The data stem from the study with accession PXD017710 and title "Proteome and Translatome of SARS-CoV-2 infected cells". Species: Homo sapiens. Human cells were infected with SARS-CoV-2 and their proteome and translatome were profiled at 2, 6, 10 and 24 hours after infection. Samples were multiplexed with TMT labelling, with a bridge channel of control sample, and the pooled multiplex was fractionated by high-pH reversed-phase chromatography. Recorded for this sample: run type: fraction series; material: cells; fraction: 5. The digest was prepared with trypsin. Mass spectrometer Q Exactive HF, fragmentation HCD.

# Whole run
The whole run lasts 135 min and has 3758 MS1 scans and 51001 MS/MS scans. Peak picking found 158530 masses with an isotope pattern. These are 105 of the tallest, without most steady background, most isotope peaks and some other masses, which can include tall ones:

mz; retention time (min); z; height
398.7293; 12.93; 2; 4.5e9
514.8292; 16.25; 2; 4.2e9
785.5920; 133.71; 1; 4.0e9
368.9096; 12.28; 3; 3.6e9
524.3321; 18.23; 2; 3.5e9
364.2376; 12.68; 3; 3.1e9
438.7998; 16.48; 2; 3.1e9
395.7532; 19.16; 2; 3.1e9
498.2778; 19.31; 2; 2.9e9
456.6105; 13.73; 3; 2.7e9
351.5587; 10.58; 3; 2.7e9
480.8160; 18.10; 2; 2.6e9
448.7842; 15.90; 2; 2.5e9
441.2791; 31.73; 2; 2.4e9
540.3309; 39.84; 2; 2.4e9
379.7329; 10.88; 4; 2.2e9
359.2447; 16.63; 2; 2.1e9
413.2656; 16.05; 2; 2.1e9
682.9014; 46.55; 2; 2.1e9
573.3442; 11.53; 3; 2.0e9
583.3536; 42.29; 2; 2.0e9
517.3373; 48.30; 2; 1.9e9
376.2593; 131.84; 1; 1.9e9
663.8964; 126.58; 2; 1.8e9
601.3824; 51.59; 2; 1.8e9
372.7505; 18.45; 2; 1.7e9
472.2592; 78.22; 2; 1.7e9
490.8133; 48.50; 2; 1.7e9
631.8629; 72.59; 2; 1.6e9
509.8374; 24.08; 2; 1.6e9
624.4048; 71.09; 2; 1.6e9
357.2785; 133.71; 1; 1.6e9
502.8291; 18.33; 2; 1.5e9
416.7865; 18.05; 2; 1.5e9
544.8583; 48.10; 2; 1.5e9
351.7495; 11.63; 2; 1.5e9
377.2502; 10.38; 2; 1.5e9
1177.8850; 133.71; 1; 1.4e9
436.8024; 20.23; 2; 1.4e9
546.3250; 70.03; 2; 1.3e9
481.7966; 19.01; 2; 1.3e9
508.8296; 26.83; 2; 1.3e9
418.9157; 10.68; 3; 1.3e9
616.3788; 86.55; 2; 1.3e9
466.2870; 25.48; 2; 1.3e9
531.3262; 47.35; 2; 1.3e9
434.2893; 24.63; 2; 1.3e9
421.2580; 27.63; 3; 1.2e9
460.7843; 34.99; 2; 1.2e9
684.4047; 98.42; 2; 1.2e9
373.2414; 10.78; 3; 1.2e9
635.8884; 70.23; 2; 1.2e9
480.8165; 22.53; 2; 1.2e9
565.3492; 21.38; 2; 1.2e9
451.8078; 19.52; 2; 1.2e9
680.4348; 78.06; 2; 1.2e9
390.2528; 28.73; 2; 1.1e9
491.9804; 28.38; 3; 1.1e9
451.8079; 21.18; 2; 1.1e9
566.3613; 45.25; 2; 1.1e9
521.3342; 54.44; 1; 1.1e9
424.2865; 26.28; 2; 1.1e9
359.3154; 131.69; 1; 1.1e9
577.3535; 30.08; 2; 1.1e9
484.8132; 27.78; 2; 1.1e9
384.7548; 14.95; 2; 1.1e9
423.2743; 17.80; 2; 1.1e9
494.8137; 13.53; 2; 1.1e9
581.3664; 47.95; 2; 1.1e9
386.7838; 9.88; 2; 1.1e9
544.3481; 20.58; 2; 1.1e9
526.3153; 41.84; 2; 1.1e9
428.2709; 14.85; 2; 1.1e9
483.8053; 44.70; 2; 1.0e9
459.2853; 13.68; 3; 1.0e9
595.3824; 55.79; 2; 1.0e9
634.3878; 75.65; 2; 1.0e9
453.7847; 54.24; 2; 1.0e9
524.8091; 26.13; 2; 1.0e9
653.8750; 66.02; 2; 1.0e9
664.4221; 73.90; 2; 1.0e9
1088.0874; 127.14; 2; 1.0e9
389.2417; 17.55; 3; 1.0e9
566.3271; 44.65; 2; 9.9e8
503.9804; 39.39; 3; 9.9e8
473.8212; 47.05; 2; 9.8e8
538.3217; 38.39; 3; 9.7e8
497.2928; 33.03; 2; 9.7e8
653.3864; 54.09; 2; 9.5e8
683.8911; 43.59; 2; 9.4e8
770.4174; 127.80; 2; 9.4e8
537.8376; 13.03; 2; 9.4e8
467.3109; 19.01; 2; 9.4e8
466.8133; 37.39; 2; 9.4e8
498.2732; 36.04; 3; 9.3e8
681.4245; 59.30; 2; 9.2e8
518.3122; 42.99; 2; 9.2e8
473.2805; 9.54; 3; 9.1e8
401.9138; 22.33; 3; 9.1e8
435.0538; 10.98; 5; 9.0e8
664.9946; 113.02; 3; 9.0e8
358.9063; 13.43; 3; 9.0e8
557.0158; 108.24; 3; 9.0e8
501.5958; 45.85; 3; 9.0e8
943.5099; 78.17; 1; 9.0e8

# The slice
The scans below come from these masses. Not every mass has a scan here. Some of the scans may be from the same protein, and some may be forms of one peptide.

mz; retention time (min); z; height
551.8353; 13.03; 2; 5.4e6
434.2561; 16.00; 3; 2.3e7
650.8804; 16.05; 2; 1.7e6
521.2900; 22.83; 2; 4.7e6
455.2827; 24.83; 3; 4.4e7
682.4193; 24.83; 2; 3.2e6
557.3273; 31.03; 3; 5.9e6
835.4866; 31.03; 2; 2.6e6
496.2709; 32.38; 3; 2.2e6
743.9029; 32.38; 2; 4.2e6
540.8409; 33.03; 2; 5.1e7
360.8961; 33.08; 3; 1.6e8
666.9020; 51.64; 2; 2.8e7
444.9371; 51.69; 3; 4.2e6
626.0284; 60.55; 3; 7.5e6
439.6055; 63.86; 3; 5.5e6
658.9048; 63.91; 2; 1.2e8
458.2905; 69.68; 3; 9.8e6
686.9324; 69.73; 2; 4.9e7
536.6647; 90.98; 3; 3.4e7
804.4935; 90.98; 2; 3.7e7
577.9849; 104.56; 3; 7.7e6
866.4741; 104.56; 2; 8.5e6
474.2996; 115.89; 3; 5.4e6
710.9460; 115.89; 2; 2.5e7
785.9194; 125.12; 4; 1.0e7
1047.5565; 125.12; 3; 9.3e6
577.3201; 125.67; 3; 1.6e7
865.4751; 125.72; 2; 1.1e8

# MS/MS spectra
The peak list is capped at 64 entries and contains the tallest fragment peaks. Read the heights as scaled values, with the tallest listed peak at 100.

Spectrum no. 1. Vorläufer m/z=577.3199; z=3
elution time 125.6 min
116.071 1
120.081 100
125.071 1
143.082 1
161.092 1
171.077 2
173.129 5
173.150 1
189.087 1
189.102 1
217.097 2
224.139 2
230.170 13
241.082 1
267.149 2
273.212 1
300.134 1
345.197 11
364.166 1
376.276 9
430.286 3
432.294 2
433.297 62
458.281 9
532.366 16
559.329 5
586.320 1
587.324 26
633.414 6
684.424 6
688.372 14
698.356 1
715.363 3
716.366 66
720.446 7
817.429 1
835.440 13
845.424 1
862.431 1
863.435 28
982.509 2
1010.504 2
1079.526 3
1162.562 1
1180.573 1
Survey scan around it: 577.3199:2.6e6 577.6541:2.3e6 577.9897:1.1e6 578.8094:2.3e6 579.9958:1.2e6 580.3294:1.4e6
ID: [TMT6plex]-DLEEFFSTVGK[TMT6plex], very high, 99%
Protein: RNA-binding protein 39 (RBM39, Q14498)
Peak assignments:
- 376.276: y1 +K[TMT6plex]
- 433.297: y2 +G
- 532.366: y3 +V
- 633.414: y4 +T
- 720.446: y5 +S
- 345.197: b1 +[TMT6plex]-D
- 458.281: b2 +L
- 587.324: b3 +E
- 716.366: b4 +E
- 863.435: b5 +F
- 1010.504: b6 +F
- 698.356: b4-18
- 845.424: b5-18
- 1079.526: b7-18
- 1180.573: b8-18
- 430.286: a2
- 559.329: a3
- 688.372: a4
- 835.440: a5
- 982.509: a6
- 161.092: int(ST-28)
- 171.077: int(ST-18)
- 189.087: int(ST)
- 120.081: imm F
- 230.170: whole tag

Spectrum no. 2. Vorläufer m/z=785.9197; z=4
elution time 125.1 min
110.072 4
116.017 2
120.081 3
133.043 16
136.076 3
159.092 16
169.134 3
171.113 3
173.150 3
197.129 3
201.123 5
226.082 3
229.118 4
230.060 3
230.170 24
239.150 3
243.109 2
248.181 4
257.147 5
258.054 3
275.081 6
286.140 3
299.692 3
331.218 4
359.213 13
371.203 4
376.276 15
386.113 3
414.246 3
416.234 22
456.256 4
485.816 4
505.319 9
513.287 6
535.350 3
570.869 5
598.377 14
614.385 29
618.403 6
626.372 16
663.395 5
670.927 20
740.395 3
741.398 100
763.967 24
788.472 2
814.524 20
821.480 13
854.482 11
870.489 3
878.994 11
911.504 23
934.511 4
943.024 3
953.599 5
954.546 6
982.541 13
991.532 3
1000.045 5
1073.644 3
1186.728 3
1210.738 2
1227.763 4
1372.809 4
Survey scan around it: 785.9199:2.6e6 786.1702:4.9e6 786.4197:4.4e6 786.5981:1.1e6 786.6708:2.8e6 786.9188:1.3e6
ID: [TMT6plex]-EGPIDLGAC[Carbamidomethyl]NQDDWISAVRPVIEK[TMT6plex], very high, 99%
Protein: Ubiquitin carboxyl-terminal hydrolase isozyme L5 (UCHL5, Q9Y5K5)
Peak assignments:
- 376.276: y1 +K[TMT6plex]
- 505.319: y2 +E
- 618.403: y3 +I
- 814.524: y5 +PV
- 485.816: y6^2 +R
- 535.350: y7^2 +V
- 570.869: y8^2 +A
- 1227.763: y9 +S
- 614.385: y9^2
- 670.927: y10^2 +I
- 763.967: y11^2 +W
- 821.480: y12^2 +D
- 878.994: y13^2 +D
- 943.024: y14^2 +Q
- 1000.045: y15^2 +N
- 359.213: b1 +[TMT6plex]-E
- 416.234: b2 +G
- 513.287: b3 +P
- 626.372: b4 +I
- 741.398: b5 +D
- 854.482: b6 +L
- 911.504: b7 +G
- 982.541: b8 +A
- 953.599: y6-17
- 1210.738: y9-17
- 870.489: y13-17^2
- 934.511: y14-17^2
- 991.532: y15-17^2
- 331.218: a1
- 598.377: a4
- 954.546: a8
- 169.134: int(PV-28)
- 171.113: int(LG)
- 197.129: int(PV)
- 201.123: int(IS)
- 229.118: int(ID)
- 243.109: int(NQ)
- 275.081: int(C[Carbamidomethyl]N)
- 286.140: int(DLG)
- 414.246: int(SAVR)
- 133.043: imm C(cam)
- 159.092: imm W
- 230.170: whole tag

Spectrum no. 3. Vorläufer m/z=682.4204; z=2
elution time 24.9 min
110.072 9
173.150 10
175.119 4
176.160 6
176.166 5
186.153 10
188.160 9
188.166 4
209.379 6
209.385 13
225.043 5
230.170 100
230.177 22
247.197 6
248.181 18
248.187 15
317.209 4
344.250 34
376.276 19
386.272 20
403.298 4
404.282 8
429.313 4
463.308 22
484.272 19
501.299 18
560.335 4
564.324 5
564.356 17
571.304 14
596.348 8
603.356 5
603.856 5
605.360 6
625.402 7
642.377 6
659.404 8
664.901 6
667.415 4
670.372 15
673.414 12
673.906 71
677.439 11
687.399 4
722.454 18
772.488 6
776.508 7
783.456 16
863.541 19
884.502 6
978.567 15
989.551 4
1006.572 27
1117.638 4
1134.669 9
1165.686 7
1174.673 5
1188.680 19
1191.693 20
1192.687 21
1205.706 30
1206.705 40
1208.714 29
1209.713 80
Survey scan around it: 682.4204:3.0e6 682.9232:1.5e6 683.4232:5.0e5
ID: [TMT6plex]-RDSVLTSK[TMT6plex], very high, 99%
Protein: DnaJ homolog subfamily C member 8 (DNAJC8, O75937)
Peak assignments:
- 376.276: y1 +K[TMT6plex]
- 463.308: y2 +S
- 564.356: y3 +T
- 677.439: y4 +L
- 776.508: y5 +V
- 863.541: y6 +S
- 978.567: y7 +D
- 386.272: b1 +[TMT6plex]-R
- 501.299: b2 +D
- 687.399: b4 +SV
- 484.272: b2-17
- 571.304: b3-17
- 670.372: b4-17
- 783.456: b5-17
- 884.502: b6-17
- 560.335: a3
- 659.404: a4
- 673.414: p-18^2
- 673.906: p-17^2
- 230.170: whole tag

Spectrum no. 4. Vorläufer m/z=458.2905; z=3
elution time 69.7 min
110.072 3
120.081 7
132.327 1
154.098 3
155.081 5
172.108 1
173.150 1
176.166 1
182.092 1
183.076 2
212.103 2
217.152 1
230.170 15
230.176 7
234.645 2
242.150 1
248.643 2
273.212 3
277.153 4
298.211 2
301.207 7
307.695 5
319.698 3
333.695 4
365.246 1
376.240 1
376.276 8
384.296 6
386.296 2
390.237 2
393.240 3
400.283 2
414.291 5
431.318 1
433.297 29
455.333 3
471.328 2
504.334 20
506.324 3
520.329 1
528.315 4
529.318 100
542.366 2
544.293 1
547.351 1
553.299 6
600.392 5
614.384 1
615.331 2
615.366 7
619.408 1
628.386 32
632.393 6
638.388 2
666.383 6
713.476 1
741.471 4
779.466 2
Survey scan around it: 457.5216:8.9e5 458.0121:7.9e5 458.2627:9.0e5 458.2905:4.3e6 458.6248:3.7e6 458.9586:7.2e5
ID: [TMT6plex]-ALDVIQAGK[TMT6plex], very high, 99%
Protein: DnaJ homolog subfamily C member 8 (DNAJC8, O75937)
Peak assignments:
- 376.276: y1 +K[TMT6plex]
- 433.297: y2 +G
- 217.152: y2^2
- 504.334: y3 +A
- 632.393: y4 +Q
- 301.207: b1 +[TMT6plex]-A
- 414.291: b2 +L
- 529.318: b3 +D
- 628.386: b4 +V
- 741.471: b5 +I
- 614.384: y4-18
- 615.366: y4-17
- 528.315: y8-17^2
- 273.212: a1
- 386.296: a2
- 600.392: a4
- 713.476: a5
- 242.150: int(IQ)
- 230.170: whole tag

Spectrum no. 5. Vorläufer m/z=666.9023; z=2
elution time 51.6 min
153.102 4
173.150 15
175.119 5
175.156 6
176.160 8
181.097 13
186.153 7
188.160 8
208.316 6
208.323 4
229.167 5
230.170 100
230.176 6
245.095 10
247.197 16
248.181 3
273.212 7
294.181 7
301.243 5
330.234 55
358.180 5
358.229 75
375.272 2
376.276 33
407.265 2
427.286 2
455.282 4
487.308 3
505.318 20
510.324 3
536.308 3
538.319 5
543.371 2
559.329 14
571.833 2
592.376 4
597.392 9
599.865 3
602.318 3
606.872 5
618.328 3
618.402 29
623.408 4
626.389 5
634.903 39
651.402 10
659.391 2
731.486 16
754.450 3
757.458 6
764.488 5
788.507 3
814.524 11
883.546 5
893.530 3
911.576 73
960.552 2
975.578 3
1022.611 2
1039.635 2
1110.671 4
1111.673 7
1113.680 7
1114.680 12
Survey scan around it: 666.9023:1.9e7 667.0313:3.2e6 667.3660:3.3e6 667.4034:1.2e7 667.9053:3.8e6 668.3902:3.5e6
ID: [TMT6plex]-QPM[Oxidation]ILEK[TMT6plex], very high, 99%
Protein: Elongation factor Tu, mitochondrial (TUFM, P49411)
Peak assignments:
- 376.276: y1 +K[TMT6plex]
- 505.318: y2 +E
- 618.402: y3 +L
- 731.486: y4 +I
- 975.578: y6 +PM[Oxidation]
- 358.229: b1 +[TMT6plex]-Q
- 455.282: b2 +P
- 602.318: b3 +M[Oxidation]
- 487.308: y2-18
- 814.524: y5-64
- 911.576: y6-64
- 538.319: b3-64
- 651.402: b4-64
- 764.488: b5-64
- 893.530: b6-64
- 330.234: a1
- 427.286: a2
- 634.903: p-64^2
- 358.180: int(PM[Oxidation]I)
- 230.170: whole tag

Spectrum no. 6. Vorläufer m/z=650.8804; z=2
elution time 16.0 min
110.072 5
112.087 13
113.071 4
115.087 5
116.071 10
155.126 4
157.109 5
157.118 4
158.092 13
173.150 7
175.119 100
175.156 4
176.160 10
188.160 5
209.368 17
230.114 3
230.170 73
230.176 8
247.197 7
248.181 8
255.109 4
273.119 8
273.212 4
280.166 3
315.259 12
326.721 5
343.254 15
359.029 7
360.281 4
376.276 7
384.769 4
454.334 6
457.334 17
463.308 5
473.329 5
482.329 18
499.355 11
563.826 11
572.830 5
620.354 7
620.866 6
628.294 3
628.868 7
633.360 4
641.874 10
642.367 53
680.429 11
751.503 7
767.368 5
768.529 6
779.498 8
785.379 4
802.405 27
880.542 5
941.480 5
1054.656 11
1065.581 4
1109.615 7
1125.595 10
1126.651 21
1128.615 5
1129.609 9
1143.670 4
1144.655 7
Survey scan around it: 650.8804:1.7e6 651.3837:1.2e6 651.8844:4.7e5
ID: [TMT6plex]-LRPTVTNDR, high, 90%
Protein: BAR/IMD domain-containing adapter protein 2-like 1 (BAIAP2L1, Q9UHR4)
Peak assignments:
- 175.119: y1 +R
- 802.405: y7
- 343.254: b1 +[TMT6plex]-L
- 499.355: b2 +R
- 1126.651: b8
- 563.826: b8^2
- 157.109: y1-18
- 158.092: y1-17
- 273.119: y2-17
- 785.379: y7-17
- 941.480: y8-17
- 482.329: b2-17
- 680.429: b4-17
- 779.498: b5-17
- 880.542: b6-17
- 1109.615: b8-17
- 315.259: a1
- 641.874: p-18^2
- 642.367: p-17^2
- 628.294: int(PTVTND)
- 112.087: imm R-17
- 230.170: whole tag

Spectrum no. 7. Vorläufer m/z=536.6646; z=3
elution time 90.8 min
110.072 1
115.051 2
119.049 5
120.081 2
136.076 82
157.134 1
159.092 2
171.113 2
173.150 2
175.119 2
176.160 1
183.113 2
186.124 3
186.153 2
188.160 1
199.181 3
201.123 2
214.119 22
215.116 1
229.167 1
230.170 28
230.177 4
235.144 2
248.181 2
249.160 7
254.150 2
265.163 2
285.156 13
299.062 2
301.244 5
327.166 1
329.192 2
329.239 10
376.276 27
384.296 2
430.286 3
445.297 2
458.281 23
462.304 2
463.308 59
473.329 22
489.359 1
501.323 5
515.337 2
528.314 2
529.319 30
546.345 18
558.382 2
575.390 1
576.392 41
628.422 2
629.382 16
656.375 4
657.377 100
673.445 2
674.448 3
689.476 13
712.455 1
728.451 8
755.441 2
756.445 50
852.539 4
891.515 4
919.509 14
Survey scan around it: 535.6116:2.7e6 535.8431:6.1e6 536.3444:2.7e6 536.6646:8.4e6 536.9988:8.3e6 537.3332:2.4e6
ID: [TMT6plex]-VEAQVYILSK[TMT6plex], very high, 99%
Protein: Elongation factor Tu, mitochondrial (TUFM, P49411)
Peak assignments:
- 376.276: y1 +K[TMT6plex]
- 463.308: y2 +S
- 576.392: y3 +L
- 689.476: y4 +I
- 852.539: y5 +Y
- 329.239: b1 +[TMT6plex]-V
- 458.281: b2 +E
- 529.319: b3 +A
- 657.377: b4 +Q
- 756.445: b5 +V
- 919.509: b6 +Y
- 445.297: y2-18
- 558.382: y3-18
- 301.244: a1
- 430.286: a2
- 501.323: a3
- 629.382: a4
- 728.451: a5
- 891.515: a6
- 183.113: int(LS-18)
- 201.123: int(LS)
- 136.076: imm Y
- 230.170: whole tag

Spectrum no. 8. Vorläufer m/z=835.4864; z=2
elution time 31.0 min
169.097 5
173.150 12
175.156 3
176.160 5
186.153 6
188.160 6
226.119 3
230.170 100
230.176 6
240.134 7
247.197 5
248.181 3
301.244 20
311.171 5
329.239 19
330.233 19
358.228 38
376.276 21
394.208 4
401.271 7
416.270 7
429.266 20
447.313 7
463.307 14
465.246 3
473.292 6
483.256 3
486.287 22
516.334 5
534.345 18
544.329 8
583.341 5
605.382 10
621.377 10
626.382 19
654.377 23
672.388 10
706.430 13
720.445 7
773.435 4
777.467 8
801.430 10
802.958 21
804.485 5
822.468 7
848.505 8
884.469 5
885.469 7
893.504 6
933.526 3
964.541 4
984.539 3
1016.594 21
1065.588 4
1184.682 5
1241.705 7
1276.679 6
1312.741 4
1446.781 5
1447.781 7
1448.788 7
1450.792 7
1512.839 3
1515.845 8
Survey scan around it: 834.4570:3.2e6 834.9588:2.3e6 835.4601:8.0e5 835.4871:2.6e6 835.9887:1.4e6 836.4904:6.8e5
ID: [TMT6plex]-QAGPAPAAATAASK[TMT6plex], very high, 99%
Protein: Death-inducer obliterator 1 (DIDO1, Q9BTC0)
Peak assignments:
- 376.276: y1 +K[TMT6plex]
- 463.307: y2 +S
- 534.345: y3 +A
- 605.382: y4 +A
- 706.430: y5 +T
- 777.467: y6 +A
- 848.505: y7 +A
- 1016.594: y9 +PA
- 1184.682: y11 +PA
- 1241.705: y12 +G
- 1312.741: y13 +A
- 358.228: b1 +[TMT6plex]-Q
- 429.266: b2 +A
- 486.287: b3 +G
- 583.341: b4 +P
- 654.377: b5 +A
- 822.468: b7 +PA
- 893.504: b8 +A
- 964.541: b9 +A
- 1065.588: b10 +T
- 516.334: y3-18
- 1276.679: b13-18
- 330.233: a1
- 401.271: a2
- 626.382: a5
- 169.097: int(PA)
- 226.119: int(AGP)
- 240.134: int(APA)
- 311.171: int(APAA)
- 483.256: int(PAAATA)
- 230.170: whole tag

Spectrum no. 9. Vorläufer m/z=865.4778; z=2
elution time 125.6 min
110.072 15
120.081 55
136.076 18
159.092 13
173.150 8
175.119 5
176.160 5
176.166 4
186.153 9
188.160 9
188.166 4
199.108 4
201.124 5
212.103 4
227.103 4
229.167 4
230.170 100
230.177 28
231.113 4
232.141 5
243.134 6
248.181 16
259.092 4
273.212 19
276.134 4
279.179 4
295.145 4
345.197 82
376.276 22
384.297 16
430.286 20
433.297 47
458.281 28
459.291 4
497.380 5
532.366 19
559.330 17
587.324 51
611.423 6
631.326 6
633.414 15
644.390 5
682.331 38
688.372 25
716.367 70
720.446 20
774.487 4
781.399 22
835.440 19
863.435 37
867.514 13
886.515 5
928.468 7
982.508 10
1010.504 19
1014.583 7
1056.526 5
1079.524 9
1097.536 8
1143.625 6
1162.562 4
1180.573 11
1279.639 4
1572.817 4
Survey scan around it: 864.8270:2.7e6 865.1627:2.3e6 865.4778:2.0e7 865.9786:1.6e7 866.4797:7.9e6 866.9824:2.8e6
The same neutral mass as scan 1, in a different charge state and at about the same time. The peaks in common include scan 1's b4, b5, b6, y1, y2, y3, y4 and y5.
ID: [TMT6plex]-DLEEFFSTVGK[TMT6plex], very high, 99%
Protein: RNA-binding protein 39 (RBM39, Q14498)
Peak assignments:
- 376.276: y1 +K[TMT6plex]
- 433.297: y2 +G
- 532.366: y3 +V
- 633.414: y4 +T
- 720.446: y5 +S
- 867.514: y6 +F
- 1014.583: y7 +F
- 1143.625: y8 +E
- 345.197: b1 +[TMT6plex]-D
- 458.281: b2 +L
- 587.324: b3 +E
- 716.367: b4 +E
- 863.435: b5 +F
- 1010.504: b6 +F
- 1097.536: b7 +S
- 1079.524: b7-18
- 1180.573: b8-18
- 1279.639: b9-18
- 430.286: a2
- 559.330: a3
- 688.372: a4
- 835.440: a5
- 982.508: a6
- 201.124: int(TV)
- 243.134: int(LE)
- 259.092: int(EE)
- 295.145: int(FF)
- 120.081: imm F
- 230.170: whole tag

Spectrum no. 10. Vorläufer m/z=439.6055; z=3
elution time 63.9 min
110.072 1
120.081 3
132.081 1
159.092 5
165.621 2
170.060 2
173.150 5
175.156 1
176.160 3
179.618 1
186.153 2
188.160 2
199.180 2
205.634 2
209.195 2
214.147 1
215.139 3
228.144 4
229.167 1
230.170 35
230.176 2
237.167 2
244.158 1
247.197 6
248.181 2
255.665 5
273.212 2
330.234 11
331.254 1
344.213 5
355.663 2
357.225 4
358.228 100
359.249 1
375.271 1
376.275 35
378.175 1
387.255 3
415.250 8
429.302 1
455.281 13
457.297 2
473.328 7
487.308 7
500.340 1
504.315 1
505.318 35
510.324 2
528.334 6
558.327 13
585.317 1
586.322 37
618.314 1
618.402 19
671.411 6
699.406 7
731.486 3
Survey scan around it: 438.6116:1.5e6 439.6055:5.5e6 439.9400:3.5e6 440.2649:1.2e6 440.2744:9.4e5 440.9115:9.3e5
Against scan 5, this peptide measures about 16.00 Da lighter. The peaks in common include scan 5's b1, b2, y1, y2, y3 and y4. Moved by the same mass: scan 5's b3 to 586.322.
ID: [TMT6plex]-QPMILEK[TMT6plex], very high, 99%
Protein: Elongation factor Tu, mitochondrial (TUFM, P49411)
Peak assignments:
- 376.275: y1 +K[TMT6plex]
- 505.318: y2 +E
- 618.402: y3 +L
- 731.486: y4 +I
- 358.228: b1 +[TMT6plex]-Q
- 455.281: b2 +P
- 586.322: b3 +M
- 699.406: b4 +I
- 359.249: y1-17
- 487.308: y2-18
- 244.158: y2-18^2
- 330.234: a1
- 558.327: a3
- 671.411: a4
- 230.170: whole tag

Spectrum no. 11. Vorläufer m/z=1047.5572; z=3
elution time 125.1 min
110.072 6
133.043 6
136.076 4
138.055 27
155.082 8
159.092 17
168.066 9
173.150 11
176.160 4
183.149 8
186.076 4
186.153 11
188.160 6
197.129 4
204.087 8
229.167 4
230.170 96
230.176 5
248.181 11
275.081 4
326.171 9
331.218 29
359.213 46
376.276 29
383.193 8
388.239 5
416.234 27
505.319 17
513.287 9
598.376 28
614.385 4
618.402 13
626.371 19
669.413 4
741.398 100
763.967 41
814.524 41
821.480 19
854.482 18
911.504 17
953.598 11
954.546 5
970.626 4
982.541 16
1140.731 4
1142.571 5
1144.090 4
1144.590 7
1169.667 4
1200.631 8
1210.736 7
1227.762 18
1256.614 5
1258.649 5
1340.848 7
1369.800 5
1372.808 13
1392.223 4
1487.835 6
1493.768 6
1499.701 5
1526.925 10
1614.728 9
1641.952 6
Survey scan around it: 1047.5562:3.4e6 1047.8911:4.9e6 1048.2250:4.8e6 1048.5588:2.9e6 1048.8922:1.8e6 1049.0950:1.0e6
Same neutral mass as scan 2, at another charge and at about the same time. Recurring here: that scan's y1, y2, y3, y5, y9, y9^2, y11^2 and y12^2.
ID: [TMT6plex]-EGPIDLGAC[Carbamidomethyl]NQDDWISAVRPVIEK[TMT6plex], very high, 99%
Protein: Ubiquitin carboxyl-terminal hydrolase isozyme L5 (UCHL5, Q9Y5K5)
Peak assignments:
- 376.276: y1 +K[TMT6plex]
- 505.319: y2 +E
- 618.402: y3 +I
- 814.524: y5 +PV
- 970.626: y6 +R
- 1140.731: y8 +AV
- 1227.762: y9 +S
- 614.385: y9^2
- 1340.848: y10 +I
- 1526.925: y11 +W
- 763.967: y11^2
- 1641.952: y12 +D
- 821.480: y12^2
- 1144.090: y18^2
- 1200.631: y19^2 +L
- 359.213: b1 +[TMT6plex]-E
- 416.234: b2 +G
- 513.287: b3 +P
- 626.371: b4 +I
- 741.398: b5 +D
- 854.482: b6 +L
- 911.504: b7 +G
- 982.541: b8 +A
- 1142.571: b9 +C[Carbamidomethyl]
- 1256.614: b10 +N
- 1499.701: b12 +QD
- 1614.728: b13 +D
- 953.598: y6-17
- 1210.736: y9-17
- 331.218: a1
- 388.239: a2
- 598.376: a4
- 954.546: a8
- 155.082: int(GP)
- 197.129: int(PV)
- 275.081: int(C[Carbamidomethyl]N)
- 326.171: int(PID)
- 383.193: int(GPID)
- 133.043: imm C(cam)
- 159.092: imm W
- 230.170: whole tag
- 1144.590: y18^2 iso1

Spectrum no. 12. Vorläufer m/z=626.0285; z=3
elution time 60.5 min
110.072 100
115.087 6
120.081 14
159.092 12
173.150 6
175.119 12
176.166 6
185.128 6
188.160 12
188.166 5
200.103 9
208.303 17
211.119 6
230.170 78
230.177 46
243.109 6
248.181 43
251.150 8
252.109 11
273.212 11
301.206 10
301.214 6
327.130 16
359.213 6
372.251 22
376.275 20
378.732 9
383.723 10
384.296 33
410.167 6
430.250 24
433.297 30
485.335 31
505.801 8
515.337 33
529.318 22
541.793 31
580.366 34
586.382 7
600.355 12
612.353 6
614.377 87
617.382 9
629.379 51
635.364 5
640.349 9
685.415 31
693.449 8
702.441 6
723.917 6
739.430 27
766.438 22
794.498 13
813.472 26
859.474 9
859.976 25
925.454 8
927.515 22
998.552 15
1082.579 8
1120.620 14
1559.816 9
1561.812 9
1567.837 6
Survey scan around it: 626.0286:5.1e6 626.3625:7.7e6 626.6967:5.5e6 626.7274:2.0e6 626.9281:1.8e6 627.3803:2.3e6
ID: [TMT6plex]-AQ[Deamidated]VARPGGDTIFGK[TMT6plex], very high, 99%
Protein: Adenosine 5'-monophosphoramidase HINT1 (HINT1, P49773)
Peak assignments:
- 376.275: y1 +K[TMT6plex]
- 433.297: y2 +G
- 580.366: y3 +F
- 693.449: y4 +I
- 794.498: y5 +T
- 1120.620: y9
- 723.917: y12^2 +VAR
- 301.206: b1 +[TMT6plex]-A
- 430.250: b2 +Q[Deamidated]
- 529.318: b3 +V
- 600.355: b4 +A
- 378.732: b5^2 +R
- 1082.579: b9
- 541.793: b9^2
- 739.430: b5-17
- 640.349: b11-17^2
- 273.212: a1
- 327.130: int(PGGD)
- 120.081: imm F
- 230.170: whole tag

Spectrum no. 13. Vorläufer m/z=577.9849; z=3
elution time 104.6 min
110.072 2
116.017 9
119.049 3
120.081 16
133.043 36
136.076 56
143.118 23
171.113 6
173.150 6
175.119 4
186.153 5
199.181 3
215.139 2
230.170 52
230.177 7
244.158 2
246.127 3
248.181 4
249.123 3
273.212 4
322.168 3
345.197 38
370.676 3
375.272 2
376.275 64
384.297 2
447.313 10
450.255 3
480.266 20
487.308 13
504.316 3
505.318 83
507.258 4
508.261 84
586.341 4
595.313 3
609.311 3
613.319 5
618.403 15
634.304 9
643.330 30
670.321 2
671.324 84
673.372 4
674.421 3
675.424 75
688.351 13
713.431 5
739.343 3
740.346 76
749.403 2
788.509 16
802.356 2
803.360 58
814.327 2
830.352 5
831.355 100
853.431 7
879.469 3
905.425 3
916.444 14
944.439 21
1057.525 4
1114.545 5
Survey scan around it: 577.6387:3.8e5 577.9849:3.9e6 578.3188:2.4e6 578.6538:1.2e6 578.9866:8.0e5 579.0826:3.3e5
ID: [TMT6plex]-DYYC[Carbamidomethyl]ILGIEK[TMT6plex], very high, 99%
Protein: DnaJ homolog subfamily B member 4 (DNAJB4, Q9UDY4)
Peak assignments:
- 376.275: y1 +K[TMT6plex]
- 505.318: y2 +E
- 618.403: y3 +I
- 675.424: y4 +G
- 788.509: y5 +L
- 345.197: b1 +[TMT6plex]-D
- 508.261: b2 +Y
- 671.324: b3 +Y
- 831.355: b4 +C[Carbamidomethyl]
- 944.439: b5 +I
- 1057.525: b6 +L
- 1114.545: b7 +G
- 487.308: y2-18
- 244.158: y2-18^2
- 480.266: a2
- 643.330: a3
- 803.360: a4
- 916.444: a5
- 143.118: int(LG-28)
- 171.113: int(LG)
- 133.043: imm C(cam)
- 136.076: imm Y
- 230.170: whole tag

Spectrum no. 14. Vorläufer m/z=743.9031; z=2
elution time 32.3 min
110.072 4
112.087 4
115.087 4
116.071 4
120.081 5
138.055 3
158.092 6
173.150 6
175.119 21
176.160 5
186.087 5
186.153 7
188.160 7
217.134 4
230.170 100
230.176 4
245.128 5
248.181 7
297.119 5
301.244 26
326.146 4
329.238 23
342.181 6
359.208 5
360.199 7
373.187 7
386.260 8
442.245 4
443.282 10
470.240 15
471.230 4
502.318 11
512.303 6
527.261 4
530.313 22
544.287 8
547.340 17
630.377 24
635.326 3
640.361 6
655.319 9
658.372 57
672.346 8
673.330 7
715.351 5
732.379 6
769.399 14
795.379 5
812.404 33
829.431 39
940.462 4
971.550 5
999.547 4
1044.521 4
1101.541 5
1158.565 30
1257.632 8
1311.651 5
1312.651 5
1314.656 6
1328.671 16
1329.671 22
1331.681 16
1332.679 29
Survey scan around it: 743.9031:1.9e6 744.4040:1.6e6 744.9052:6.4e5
ID: [TMT6plex]-VGGSQPPFQGQR, very high, 99%
Protein: Death-inducer obliterator 1 (DIDO1, Q9BTC0)
Peak assignments:
- 175.119: y1 +R
- 360.199: y3 +GQ
- 635.326: y5 +FQ
- 732.379: y6 +P
- 829.431: y7 +P
- 1044.521: y9 +SQ
- 1101.541: y10 +G
- 1158.565: y11 +G
- 329.238: b1 +[TMT6plex]-V
- 386.260: b2 +G
- 443.282: b3 +G
- 530.313: b4 +S
- 658.372: b5 +Q
- 999.547: b8 +PPF
- 158.092: y1-17
- 471.230: y4-17
- 715.351: y6-17
- 812.404: y7-17
- 940.462: y8-17
- 512.303: b4-18
- 640.361: b5-18
- 301.244: a1
- 502.318: a4
- 630.377: a5
- 971.550: a8
- 186.087: int(QG)
- 217.134: int(PF-28)
- 245.128: int(PF)
- 342.181: int(PPF)
- 373.187: int(PFQ)
- 470.240: int(QPPF)
- 527.261: int(PPFQG)
- 655.319: int(PPFQGQ)
- 112.087: imm R-17
- 120.081: imm F
- 230.170: whole tag

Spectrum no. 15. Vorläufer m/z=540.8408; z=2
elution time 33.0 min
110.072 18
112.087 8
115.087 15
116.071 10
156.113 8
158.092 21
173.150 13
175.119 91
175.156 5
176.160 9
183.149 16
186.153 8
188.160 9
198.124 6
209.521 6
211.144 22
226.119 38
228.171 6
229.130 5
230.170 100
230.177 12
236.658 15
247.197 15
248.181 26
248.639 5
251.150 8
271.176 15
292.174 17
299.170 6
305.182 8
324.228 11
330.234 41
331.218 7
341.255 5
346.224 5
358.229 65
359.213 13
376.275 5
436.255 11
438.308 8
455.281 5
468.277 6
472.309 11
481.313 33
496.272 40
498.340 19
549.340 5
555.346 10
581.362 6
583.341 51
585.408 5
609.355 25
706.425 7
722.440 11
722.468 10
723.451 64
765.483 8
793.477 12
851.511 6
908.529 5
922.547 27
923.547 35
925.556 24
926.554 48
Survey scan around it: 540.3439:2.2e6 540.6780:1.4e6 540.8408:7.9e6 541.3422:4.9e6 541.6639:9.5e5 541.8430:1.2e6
ID: [TMT6plex]-EHLLLAR, moderate, 75%; or [TMT6plex]-QPQPLLR, very low, 5%; or anything else, very low, 20%
The evidence is split between these peptides.
Protein: Elongation factor Tu, mitochondrial (TUFM, P49411), if the peptide is right
Peak assignments, taking the likeliest candidate:
- 175.119: y1 +R
- 585.408: y5
- 722.468: y6 +H
- 359.213: b1 +[TMT6plex]-E
- 496.272: b2 +H
- 609.355: b3 +L
- 722.440: b4 +L
- 158.092: y1-17
- 229.130: y2-17
- 331.218: a1
- 468.277: a2
- 581.362: a3
- 110.072: imm H
- 112.087: imm R-17
- 230.170: whole tag

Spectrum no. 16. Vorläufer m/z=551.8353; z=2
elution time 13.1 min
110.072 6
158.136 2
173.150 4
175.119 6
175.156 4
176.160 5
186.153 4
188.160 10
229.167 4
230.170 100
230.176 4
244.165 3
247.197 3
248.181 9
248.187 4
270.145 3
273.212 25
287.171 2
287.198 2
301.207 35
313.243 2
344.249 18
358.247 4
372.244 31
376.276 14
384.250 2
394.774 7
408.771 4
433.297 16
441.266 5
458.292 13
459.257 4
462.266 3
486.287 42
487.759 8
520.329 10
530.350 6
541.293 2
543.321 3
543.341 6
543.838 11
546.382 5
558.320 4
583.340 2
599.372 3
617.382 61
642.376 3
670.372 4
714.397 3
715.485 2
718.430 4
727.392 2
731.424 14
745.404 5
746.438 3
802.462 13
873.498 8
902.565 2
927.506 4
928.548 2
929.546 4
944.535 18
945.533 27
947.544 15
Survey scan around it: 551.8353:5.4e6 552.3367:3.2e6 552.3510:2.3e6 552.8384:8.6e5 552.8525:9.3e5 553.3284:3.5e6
ID: [TMT6plex]-AANPSGK[TMT6plex], very high, 99%
Protein: Death-inducer obliterator 1 (DIDO1, Q9BTC0)
Peak assignments:
- 376.276: y1 +K[TMT6plex]
- 433.297: y2 +G
- 520.329: y3 +S
- 617.382: y4 +P
- 731.424: y5 +N
- 802.462: y6 +A
- 301.207: b1 +[TMT6plex]-A
- 372.244: b2 +A
- 486.287: b3 +N
- 583.340: b4 +P
- 670.372: b5 +S
- 727.392: b6 +G
- 599.372: y4-18
- 714.397: y5-17
- 273.212: a1
- 344.249: a2
- 458.292: a3
- 642.376: a5
- 543.321: p-17^2
- 230.170: whole tag

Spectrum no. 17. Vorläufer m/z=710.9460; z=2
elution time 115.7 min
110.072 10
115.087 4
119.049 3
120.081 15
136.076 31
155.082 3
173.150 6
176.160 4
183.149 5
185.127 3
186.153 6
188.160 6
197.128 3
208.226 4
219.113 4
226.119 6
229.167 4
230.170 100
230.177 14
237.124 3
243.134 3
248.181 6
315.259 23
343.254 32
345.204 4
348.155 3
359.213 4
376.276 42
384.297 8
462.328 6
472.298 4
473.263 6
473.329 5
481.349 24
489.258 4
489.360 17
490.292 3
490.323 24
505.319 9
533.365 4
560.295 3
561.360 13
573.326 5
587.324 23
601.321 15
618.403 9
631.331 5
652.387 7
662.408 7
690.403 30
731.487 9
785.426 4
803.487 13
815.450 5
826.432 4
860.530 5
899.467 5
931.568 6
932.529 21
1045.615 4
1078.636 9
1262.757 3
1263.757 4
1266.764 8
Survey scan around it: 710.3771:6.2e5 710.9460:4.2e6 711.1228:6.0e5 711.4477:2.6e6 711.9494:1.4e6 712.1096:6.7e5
ID: [TMT6plex]-LFAELEIK[TMT6plex], very high, 99%
Protein: DnaJ homolog subfamily C member 8 (DNAJC8, O75937)
Peak assignments:
- 376.276: y1 +K[TMT6plex]
- 489.360: y2 +I
- 618.403: y3 +E
- 731.487: y4 +L
- 860.530: y5 +E
- 931.568: y6 +A
- 1078.636: y7 +F
- 343.254: b1 +[TMT6plex]-L
- 490.323: b2 +F
- 561.360: b3 +A
- 690.403: b4 +E
- 803.487: b5 +L
- 932.529: b6 +E
- 1045.615: b7 +I
- 315.259: a1
- 462.328: a2
- 533.365: a3
- 662.408: a4
- 219.113: int(FA)
- 243.134: int(EL)
- 348.155: int(FAE)
- 120.081: imm F
- 230.170: whole tag

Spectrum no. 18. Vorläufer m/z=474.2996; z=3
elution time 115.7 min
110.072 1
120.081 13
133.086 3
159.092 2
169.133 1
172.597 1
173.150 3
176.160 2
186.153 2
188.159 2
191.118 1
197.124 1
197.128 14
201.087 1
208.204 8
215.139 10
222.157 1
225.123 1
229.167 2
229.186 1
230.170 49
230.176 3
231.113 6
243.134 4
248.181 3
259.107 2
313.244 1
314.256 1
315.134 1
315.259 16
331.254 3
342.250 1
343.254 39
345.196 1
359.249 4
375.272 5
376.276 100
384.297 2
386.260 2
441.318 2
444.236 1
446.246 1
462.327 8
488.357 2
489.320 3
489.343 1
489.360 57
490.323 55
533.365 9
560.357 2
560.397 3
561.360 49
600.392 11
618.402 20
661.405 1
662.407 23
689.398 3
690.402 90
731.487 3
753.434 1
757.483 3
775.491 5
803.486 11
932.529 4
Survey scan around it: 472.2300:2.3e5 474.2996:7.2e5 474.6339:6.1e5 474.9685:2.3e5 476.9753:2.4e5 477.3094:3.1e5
Same neutral mass as scan 17, in a different charge state and at about the same time. Shared peaks include scan 17's b3, b4, b5, b6, y1, y2, y3 and y4.
ID: [TMT6plex]-LFAELEIK[TMT6plex], very high, 99%
Protein: DnaJ homolog subfamily C member 8 (DNAJC8, O75937)
Peak assignments:
- 376.276: y1 +K[TMT6plex]
- 489.360: y2 +I
- 618.402: y3 +E
- 731.487: y4 +L
- 343.254: b1 +[TMT6plex]-L
- 490.323: b2 +F
- 561.360: b3 +A
- 690.402: b4 +E
- 803.486: b5 +L
- 932.529: b6 +E
- 359.249: y1-17
- 600.392: y3-18
- 315.259: a1
- 462.327: a2
- 533.365: a3
- 662.407: a4
- 775.491: a5
- 201.087: int(AE)
- 215.139: int(EL-28)
- 225.123: int(EL-18)
- 243.134: int(EL)
- 120.081: imm F
- 230.170: whole tag

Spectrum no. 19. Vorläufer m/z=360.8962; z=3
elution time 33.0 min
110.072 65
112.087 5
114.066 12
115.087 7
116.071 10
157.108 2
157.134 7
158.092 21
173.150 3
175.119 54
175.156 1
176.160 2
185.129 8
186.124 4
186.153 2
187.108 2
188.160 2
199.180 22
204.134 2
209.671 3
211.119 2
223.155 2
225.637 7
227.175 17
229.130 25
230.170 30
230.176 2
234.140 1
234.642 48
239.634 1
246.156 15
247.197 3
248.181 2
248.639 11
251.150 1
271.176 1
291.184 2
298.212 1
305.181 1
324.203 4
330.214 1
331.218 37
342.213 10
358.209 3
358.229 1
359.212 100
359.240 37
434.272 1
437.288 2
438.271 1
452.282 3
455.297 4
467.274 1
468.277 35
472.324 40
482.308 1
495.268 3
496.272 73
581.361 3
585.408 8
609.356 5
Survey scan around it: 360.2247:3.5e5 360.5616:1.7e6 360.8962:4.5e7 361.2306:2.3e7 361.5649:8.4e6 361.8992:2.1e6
ID: [TMT6plex]-EHLLLAR, very high, 99%
Protein: Elongation factor Tu, mitochondrial (TUFM, P49411)
Peak assignments:
- 175.119: y1 +R
- 246.156: y2 +A
- 359.240: y3 +L
- 472.324: y4 +L
- 585.408: y5 +L
- 359.212: b1 +[TMT6plex]-E
- 496.272: b2 +H
- 248.639: b2^2
- 609.356: b3 +L
- 305.181: b3^2
- 157.108: y1-18
- 158.092: y1-17
- 229.130: y2-17
- 342.213: y3-17
- 455.297: y4-17
- 239.634: b2-18^2
- 331.218: a1
- 468.277: a2
- 581.361: a3
- 157.134: int(LA-28)
- 185.129: int(LA)
- 199.180: int(LL-28)
- 223.155: int(HL-28)
- 227.175: int(LL)
- 251.150: int(HL)
- 298.212: int(LLA)
- 110.072: imm H
- 112.087: imm R-17
- 230.170: whole tag

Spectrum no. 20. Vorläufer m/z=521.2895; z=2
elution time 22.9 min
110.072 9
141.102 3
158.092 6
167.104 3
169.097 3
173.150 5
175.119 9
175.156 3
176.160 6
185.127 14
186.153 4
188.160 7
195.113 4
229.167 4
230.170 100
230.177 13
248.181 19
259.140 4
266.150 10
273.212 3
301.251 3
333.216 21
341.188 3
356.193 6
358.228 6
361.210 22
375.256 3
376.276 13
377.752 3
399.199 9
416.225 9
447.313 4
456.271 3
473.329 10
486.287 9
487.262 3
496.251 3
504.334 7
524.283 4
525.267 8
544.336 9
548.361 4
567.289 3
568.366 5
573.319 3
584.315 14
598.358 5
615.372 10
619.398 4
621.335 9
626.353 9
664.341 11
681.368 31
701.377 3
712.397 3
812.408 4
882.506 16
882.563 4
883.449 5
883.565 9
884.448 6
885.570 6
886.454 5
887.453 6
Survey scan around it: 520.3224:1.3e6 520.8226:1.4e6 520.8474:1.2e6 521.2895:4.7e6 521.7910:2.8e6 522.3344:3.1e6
ID: [TMT6plex]-MPPAPSGR, very high, 99%
Protein: BAR/IMD domain-containing adapter protein 2-like 1 (BAIAP2L1, Q9UHR4)
Peak assignments:
- 175.119: y1 +R
- 416.225: y4 +PSG
- 487.262: y5 +A
- 584.315: y6 +P
- 681.368: y7 +P
- 341.188: y7^2
- 361.210: b1 +[TMT6plex]-M
- 626.353: b4 +PPA
- 158.092: y1-17
- 399.199: y4-17
- 567.289: y6-17
- 664.341: y7-17
- 333.216: a1
- 598.358: a4
- 266.150: int(PPA)
- 230.170: whole tag

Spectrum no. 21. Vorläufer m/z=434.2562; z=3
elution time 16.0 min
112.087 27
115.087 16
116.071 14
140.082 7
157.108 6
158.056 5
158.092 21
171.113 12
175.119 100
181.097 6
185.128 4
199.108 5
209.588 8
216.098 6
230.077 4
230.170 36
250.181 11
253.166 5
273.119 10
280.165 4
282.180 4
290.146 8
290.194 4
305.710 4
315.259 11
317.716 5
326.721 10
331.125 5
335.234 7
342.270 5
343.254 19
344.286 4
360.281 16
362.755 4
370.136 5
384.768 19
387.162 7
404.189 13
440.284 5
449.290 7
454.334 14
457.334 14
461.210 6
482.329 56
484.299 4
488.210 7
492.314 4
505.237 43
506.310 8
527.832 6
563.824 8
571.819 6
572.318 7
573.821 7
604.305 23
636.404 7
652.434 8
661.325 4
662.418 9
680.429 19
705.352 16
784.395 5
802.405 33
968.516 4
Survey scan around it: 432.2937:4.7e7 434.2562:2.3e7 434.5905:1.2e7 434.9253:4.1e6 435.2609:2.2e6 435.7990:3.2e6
Same neutral mass as scan 6, at another charge and at about the same time. The peaks in common include scan 6's b1, b8^2, y1 and y7.
ID: [TMT6plex]-LRPTVTNDR, very high, 99%
Protein: BAR/IMD domain-containing adapter protein 2-like 1 (BAIAP2L1, Q9UHR4)
Peak assignments:
- 175.119: y1 +R
- 290.146: y2 +D
- 404.189: y3 +N
- 505.237: y4 +T
- 604.305: y5 +V
- 705.352: y6 +T
- 802.405: y7 +P
- 343.254: b1 +[TMT6plex]-L
- 250.181: b2^2 +R
- 449.290: b6^2
- 506.310: b7^2 +N
- 563.824: b8^2 +D
- 157.108: y1-18
- 158.092: y1-17
- 273.119: y2-17
- 387.162: y3-17
- 488.210: y4-17
- 784.395: y7-18
- 482.329: b2-17
- 290.194: b3-17^2
- 680.429: b4-17
- 440.284: b6-18^2
- 315.259: a1
- 171.113: int(PT-28)
- 181.097: int(PT-18)
- 199.108: int(PT)
- 216.098: int(TN)
- 230.077: int(ND)
- 331.125: int(TND)
- 112.087: imm R-17
- 230.170: whole tag

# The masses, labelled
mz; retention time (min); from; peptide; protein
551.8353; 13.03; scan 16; [TMT6plex]-AANPSGK[TMT6plex]; DIDO1
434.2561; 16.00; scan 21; [TMT6plex]-LRPTVTNDR; BAIAP2L1
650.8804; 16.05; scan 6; [TMT6plex]-LRPTVTNDR; BAIAP2L1
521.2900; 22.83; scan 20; [TMT6plex]-MPPAPSGR; BAIAP2L1
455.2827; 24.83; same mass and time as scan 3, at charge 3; [TMT6plex]-RDSVLTSK[TMT6plex]; DNAJC8
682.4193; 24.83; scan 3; [TMT6plex]-RDSVLTSK[TMT6plex]; DNAJC8
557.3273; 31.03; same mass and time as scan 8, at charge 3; [TMT6plex]-QAGPAPAAATAASK[TMT6plex]; DIDO1
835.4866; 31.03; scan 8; [TMT6plex]-QAGPAPAAATAASK[TMT6plex]; DIDO1
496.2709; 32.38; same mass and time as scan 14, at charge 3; [TMT6plex]-VGGSQPPFQGQR; DIDO1
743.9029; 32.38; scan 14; [TMT6plex]-VGGSQPPFQGQR; DIDO1
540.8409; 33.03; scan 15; [TMT6plex]-EHLLLAR (uncertain); TUFM, if the peptide is right
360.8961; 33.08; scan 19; [TMT6plex]-EHLLLAR; TUFM
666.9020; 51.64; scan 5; [TMT6plex]-QPM[Oxidation]ILEK[TMT6plex]; TUFM
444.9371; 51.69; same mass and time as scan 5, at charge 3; [TMT6plex]-QPM[Oxidation]ILEK[TMT6plex]; TUFM
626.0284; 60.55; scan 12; [TMT6plex]-AQ[Deamidated]VARPGGDTIFGK[TMT6plex]; HINT1
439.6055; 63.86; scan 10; [TMT6plex]-QPMILEK[TMT6plex]; TUFM
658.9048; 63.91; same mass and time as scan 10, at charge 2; [TMT6plex]-QPMILEK[TMT6plex]; TUFM
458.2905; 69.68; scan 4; [TMT6plex]-ALDVIQAGK[TMT6plex]; DNAJC8
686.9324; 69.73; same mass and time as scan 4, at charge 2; [TMT6plex]-ALDVIQAGK[TMT6plex]; DNAJC8
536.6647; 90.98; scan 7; [TMT6plex]-VEAQVYILSK[TMT6plex]; TUFM
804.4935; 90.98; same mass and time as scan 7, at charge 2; [TMT6plex]-VEAQVYILSK[TMT6plex]; TUFM
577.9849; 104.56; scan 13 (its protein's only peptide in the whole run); [TMT6plex]-DYYC[Carbamidomethyl]ILGIEK[TMT6plex]; DNAJB4 (rests on one peptide)
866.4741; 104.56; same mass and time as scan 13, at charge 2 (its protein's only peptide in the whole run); [TMT6plex]-DYYC[Carbamidomethyl]ILGIEK[TMT6plex]; DNAJB4 (rests on one peptide)
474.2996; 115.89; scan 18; [TMT6plex]-LFAELEIK[TMT6plex]; DNAJC8
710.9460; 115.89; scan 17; [TMT6plex]-LFAELEIK[TMT6plex]; DNAJC8
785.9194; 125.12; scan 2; [TMT6plex]-EGPIDLGAC[Carbamidomethyl]NQDDWISAVRPVIEK[TMT6plex]; UCHL5
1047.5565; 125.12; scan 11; [TMT6plex]-EGPIDLGAC[Carbamidomethyl]NQDDWISAVRPVIEK[TMT6plex]; UCHL5
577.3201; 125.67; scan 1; [TMT6plex]-DLEEFFSTVGK[TMT6plex]; RBM39
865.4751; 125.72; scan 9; [TMT6plex]-DLEEFFSTVGK[TMT6plex]; RBM39

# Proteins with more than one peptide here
- Scans 3, 4, 17 and 18: 3 peptides of DnaJ homolog subfamily C member 8 (DNAJC8, O75937). These scans cover residues 33-40, 119-127 and 169-176 of its 253 residues.
- Scans 5, 7, 10 and 19: 3 peptides of Elongation factor Tu, mitochondrial (TUFM, P49411). These scans cover residues 166-172, 355-364 and 415-421 of its 455 residues. Scan 15 may belong here too.
- Scans 6, 20 and 21: 2 peptides of BAR/IMD domain-containing adapter protein 2-like 1 (BAIAP2L1, Q9UHR4). These scans cover residues 284-291 and 497-505 of its 511 residues.
- Scans 8, 14 and 16: 3 peptides of Death-inducer obliterator 1 (DIDO1, Q9BTC0). These scans cover residues 373-379, 613-626 and 1743-1754 of its 2240 residues.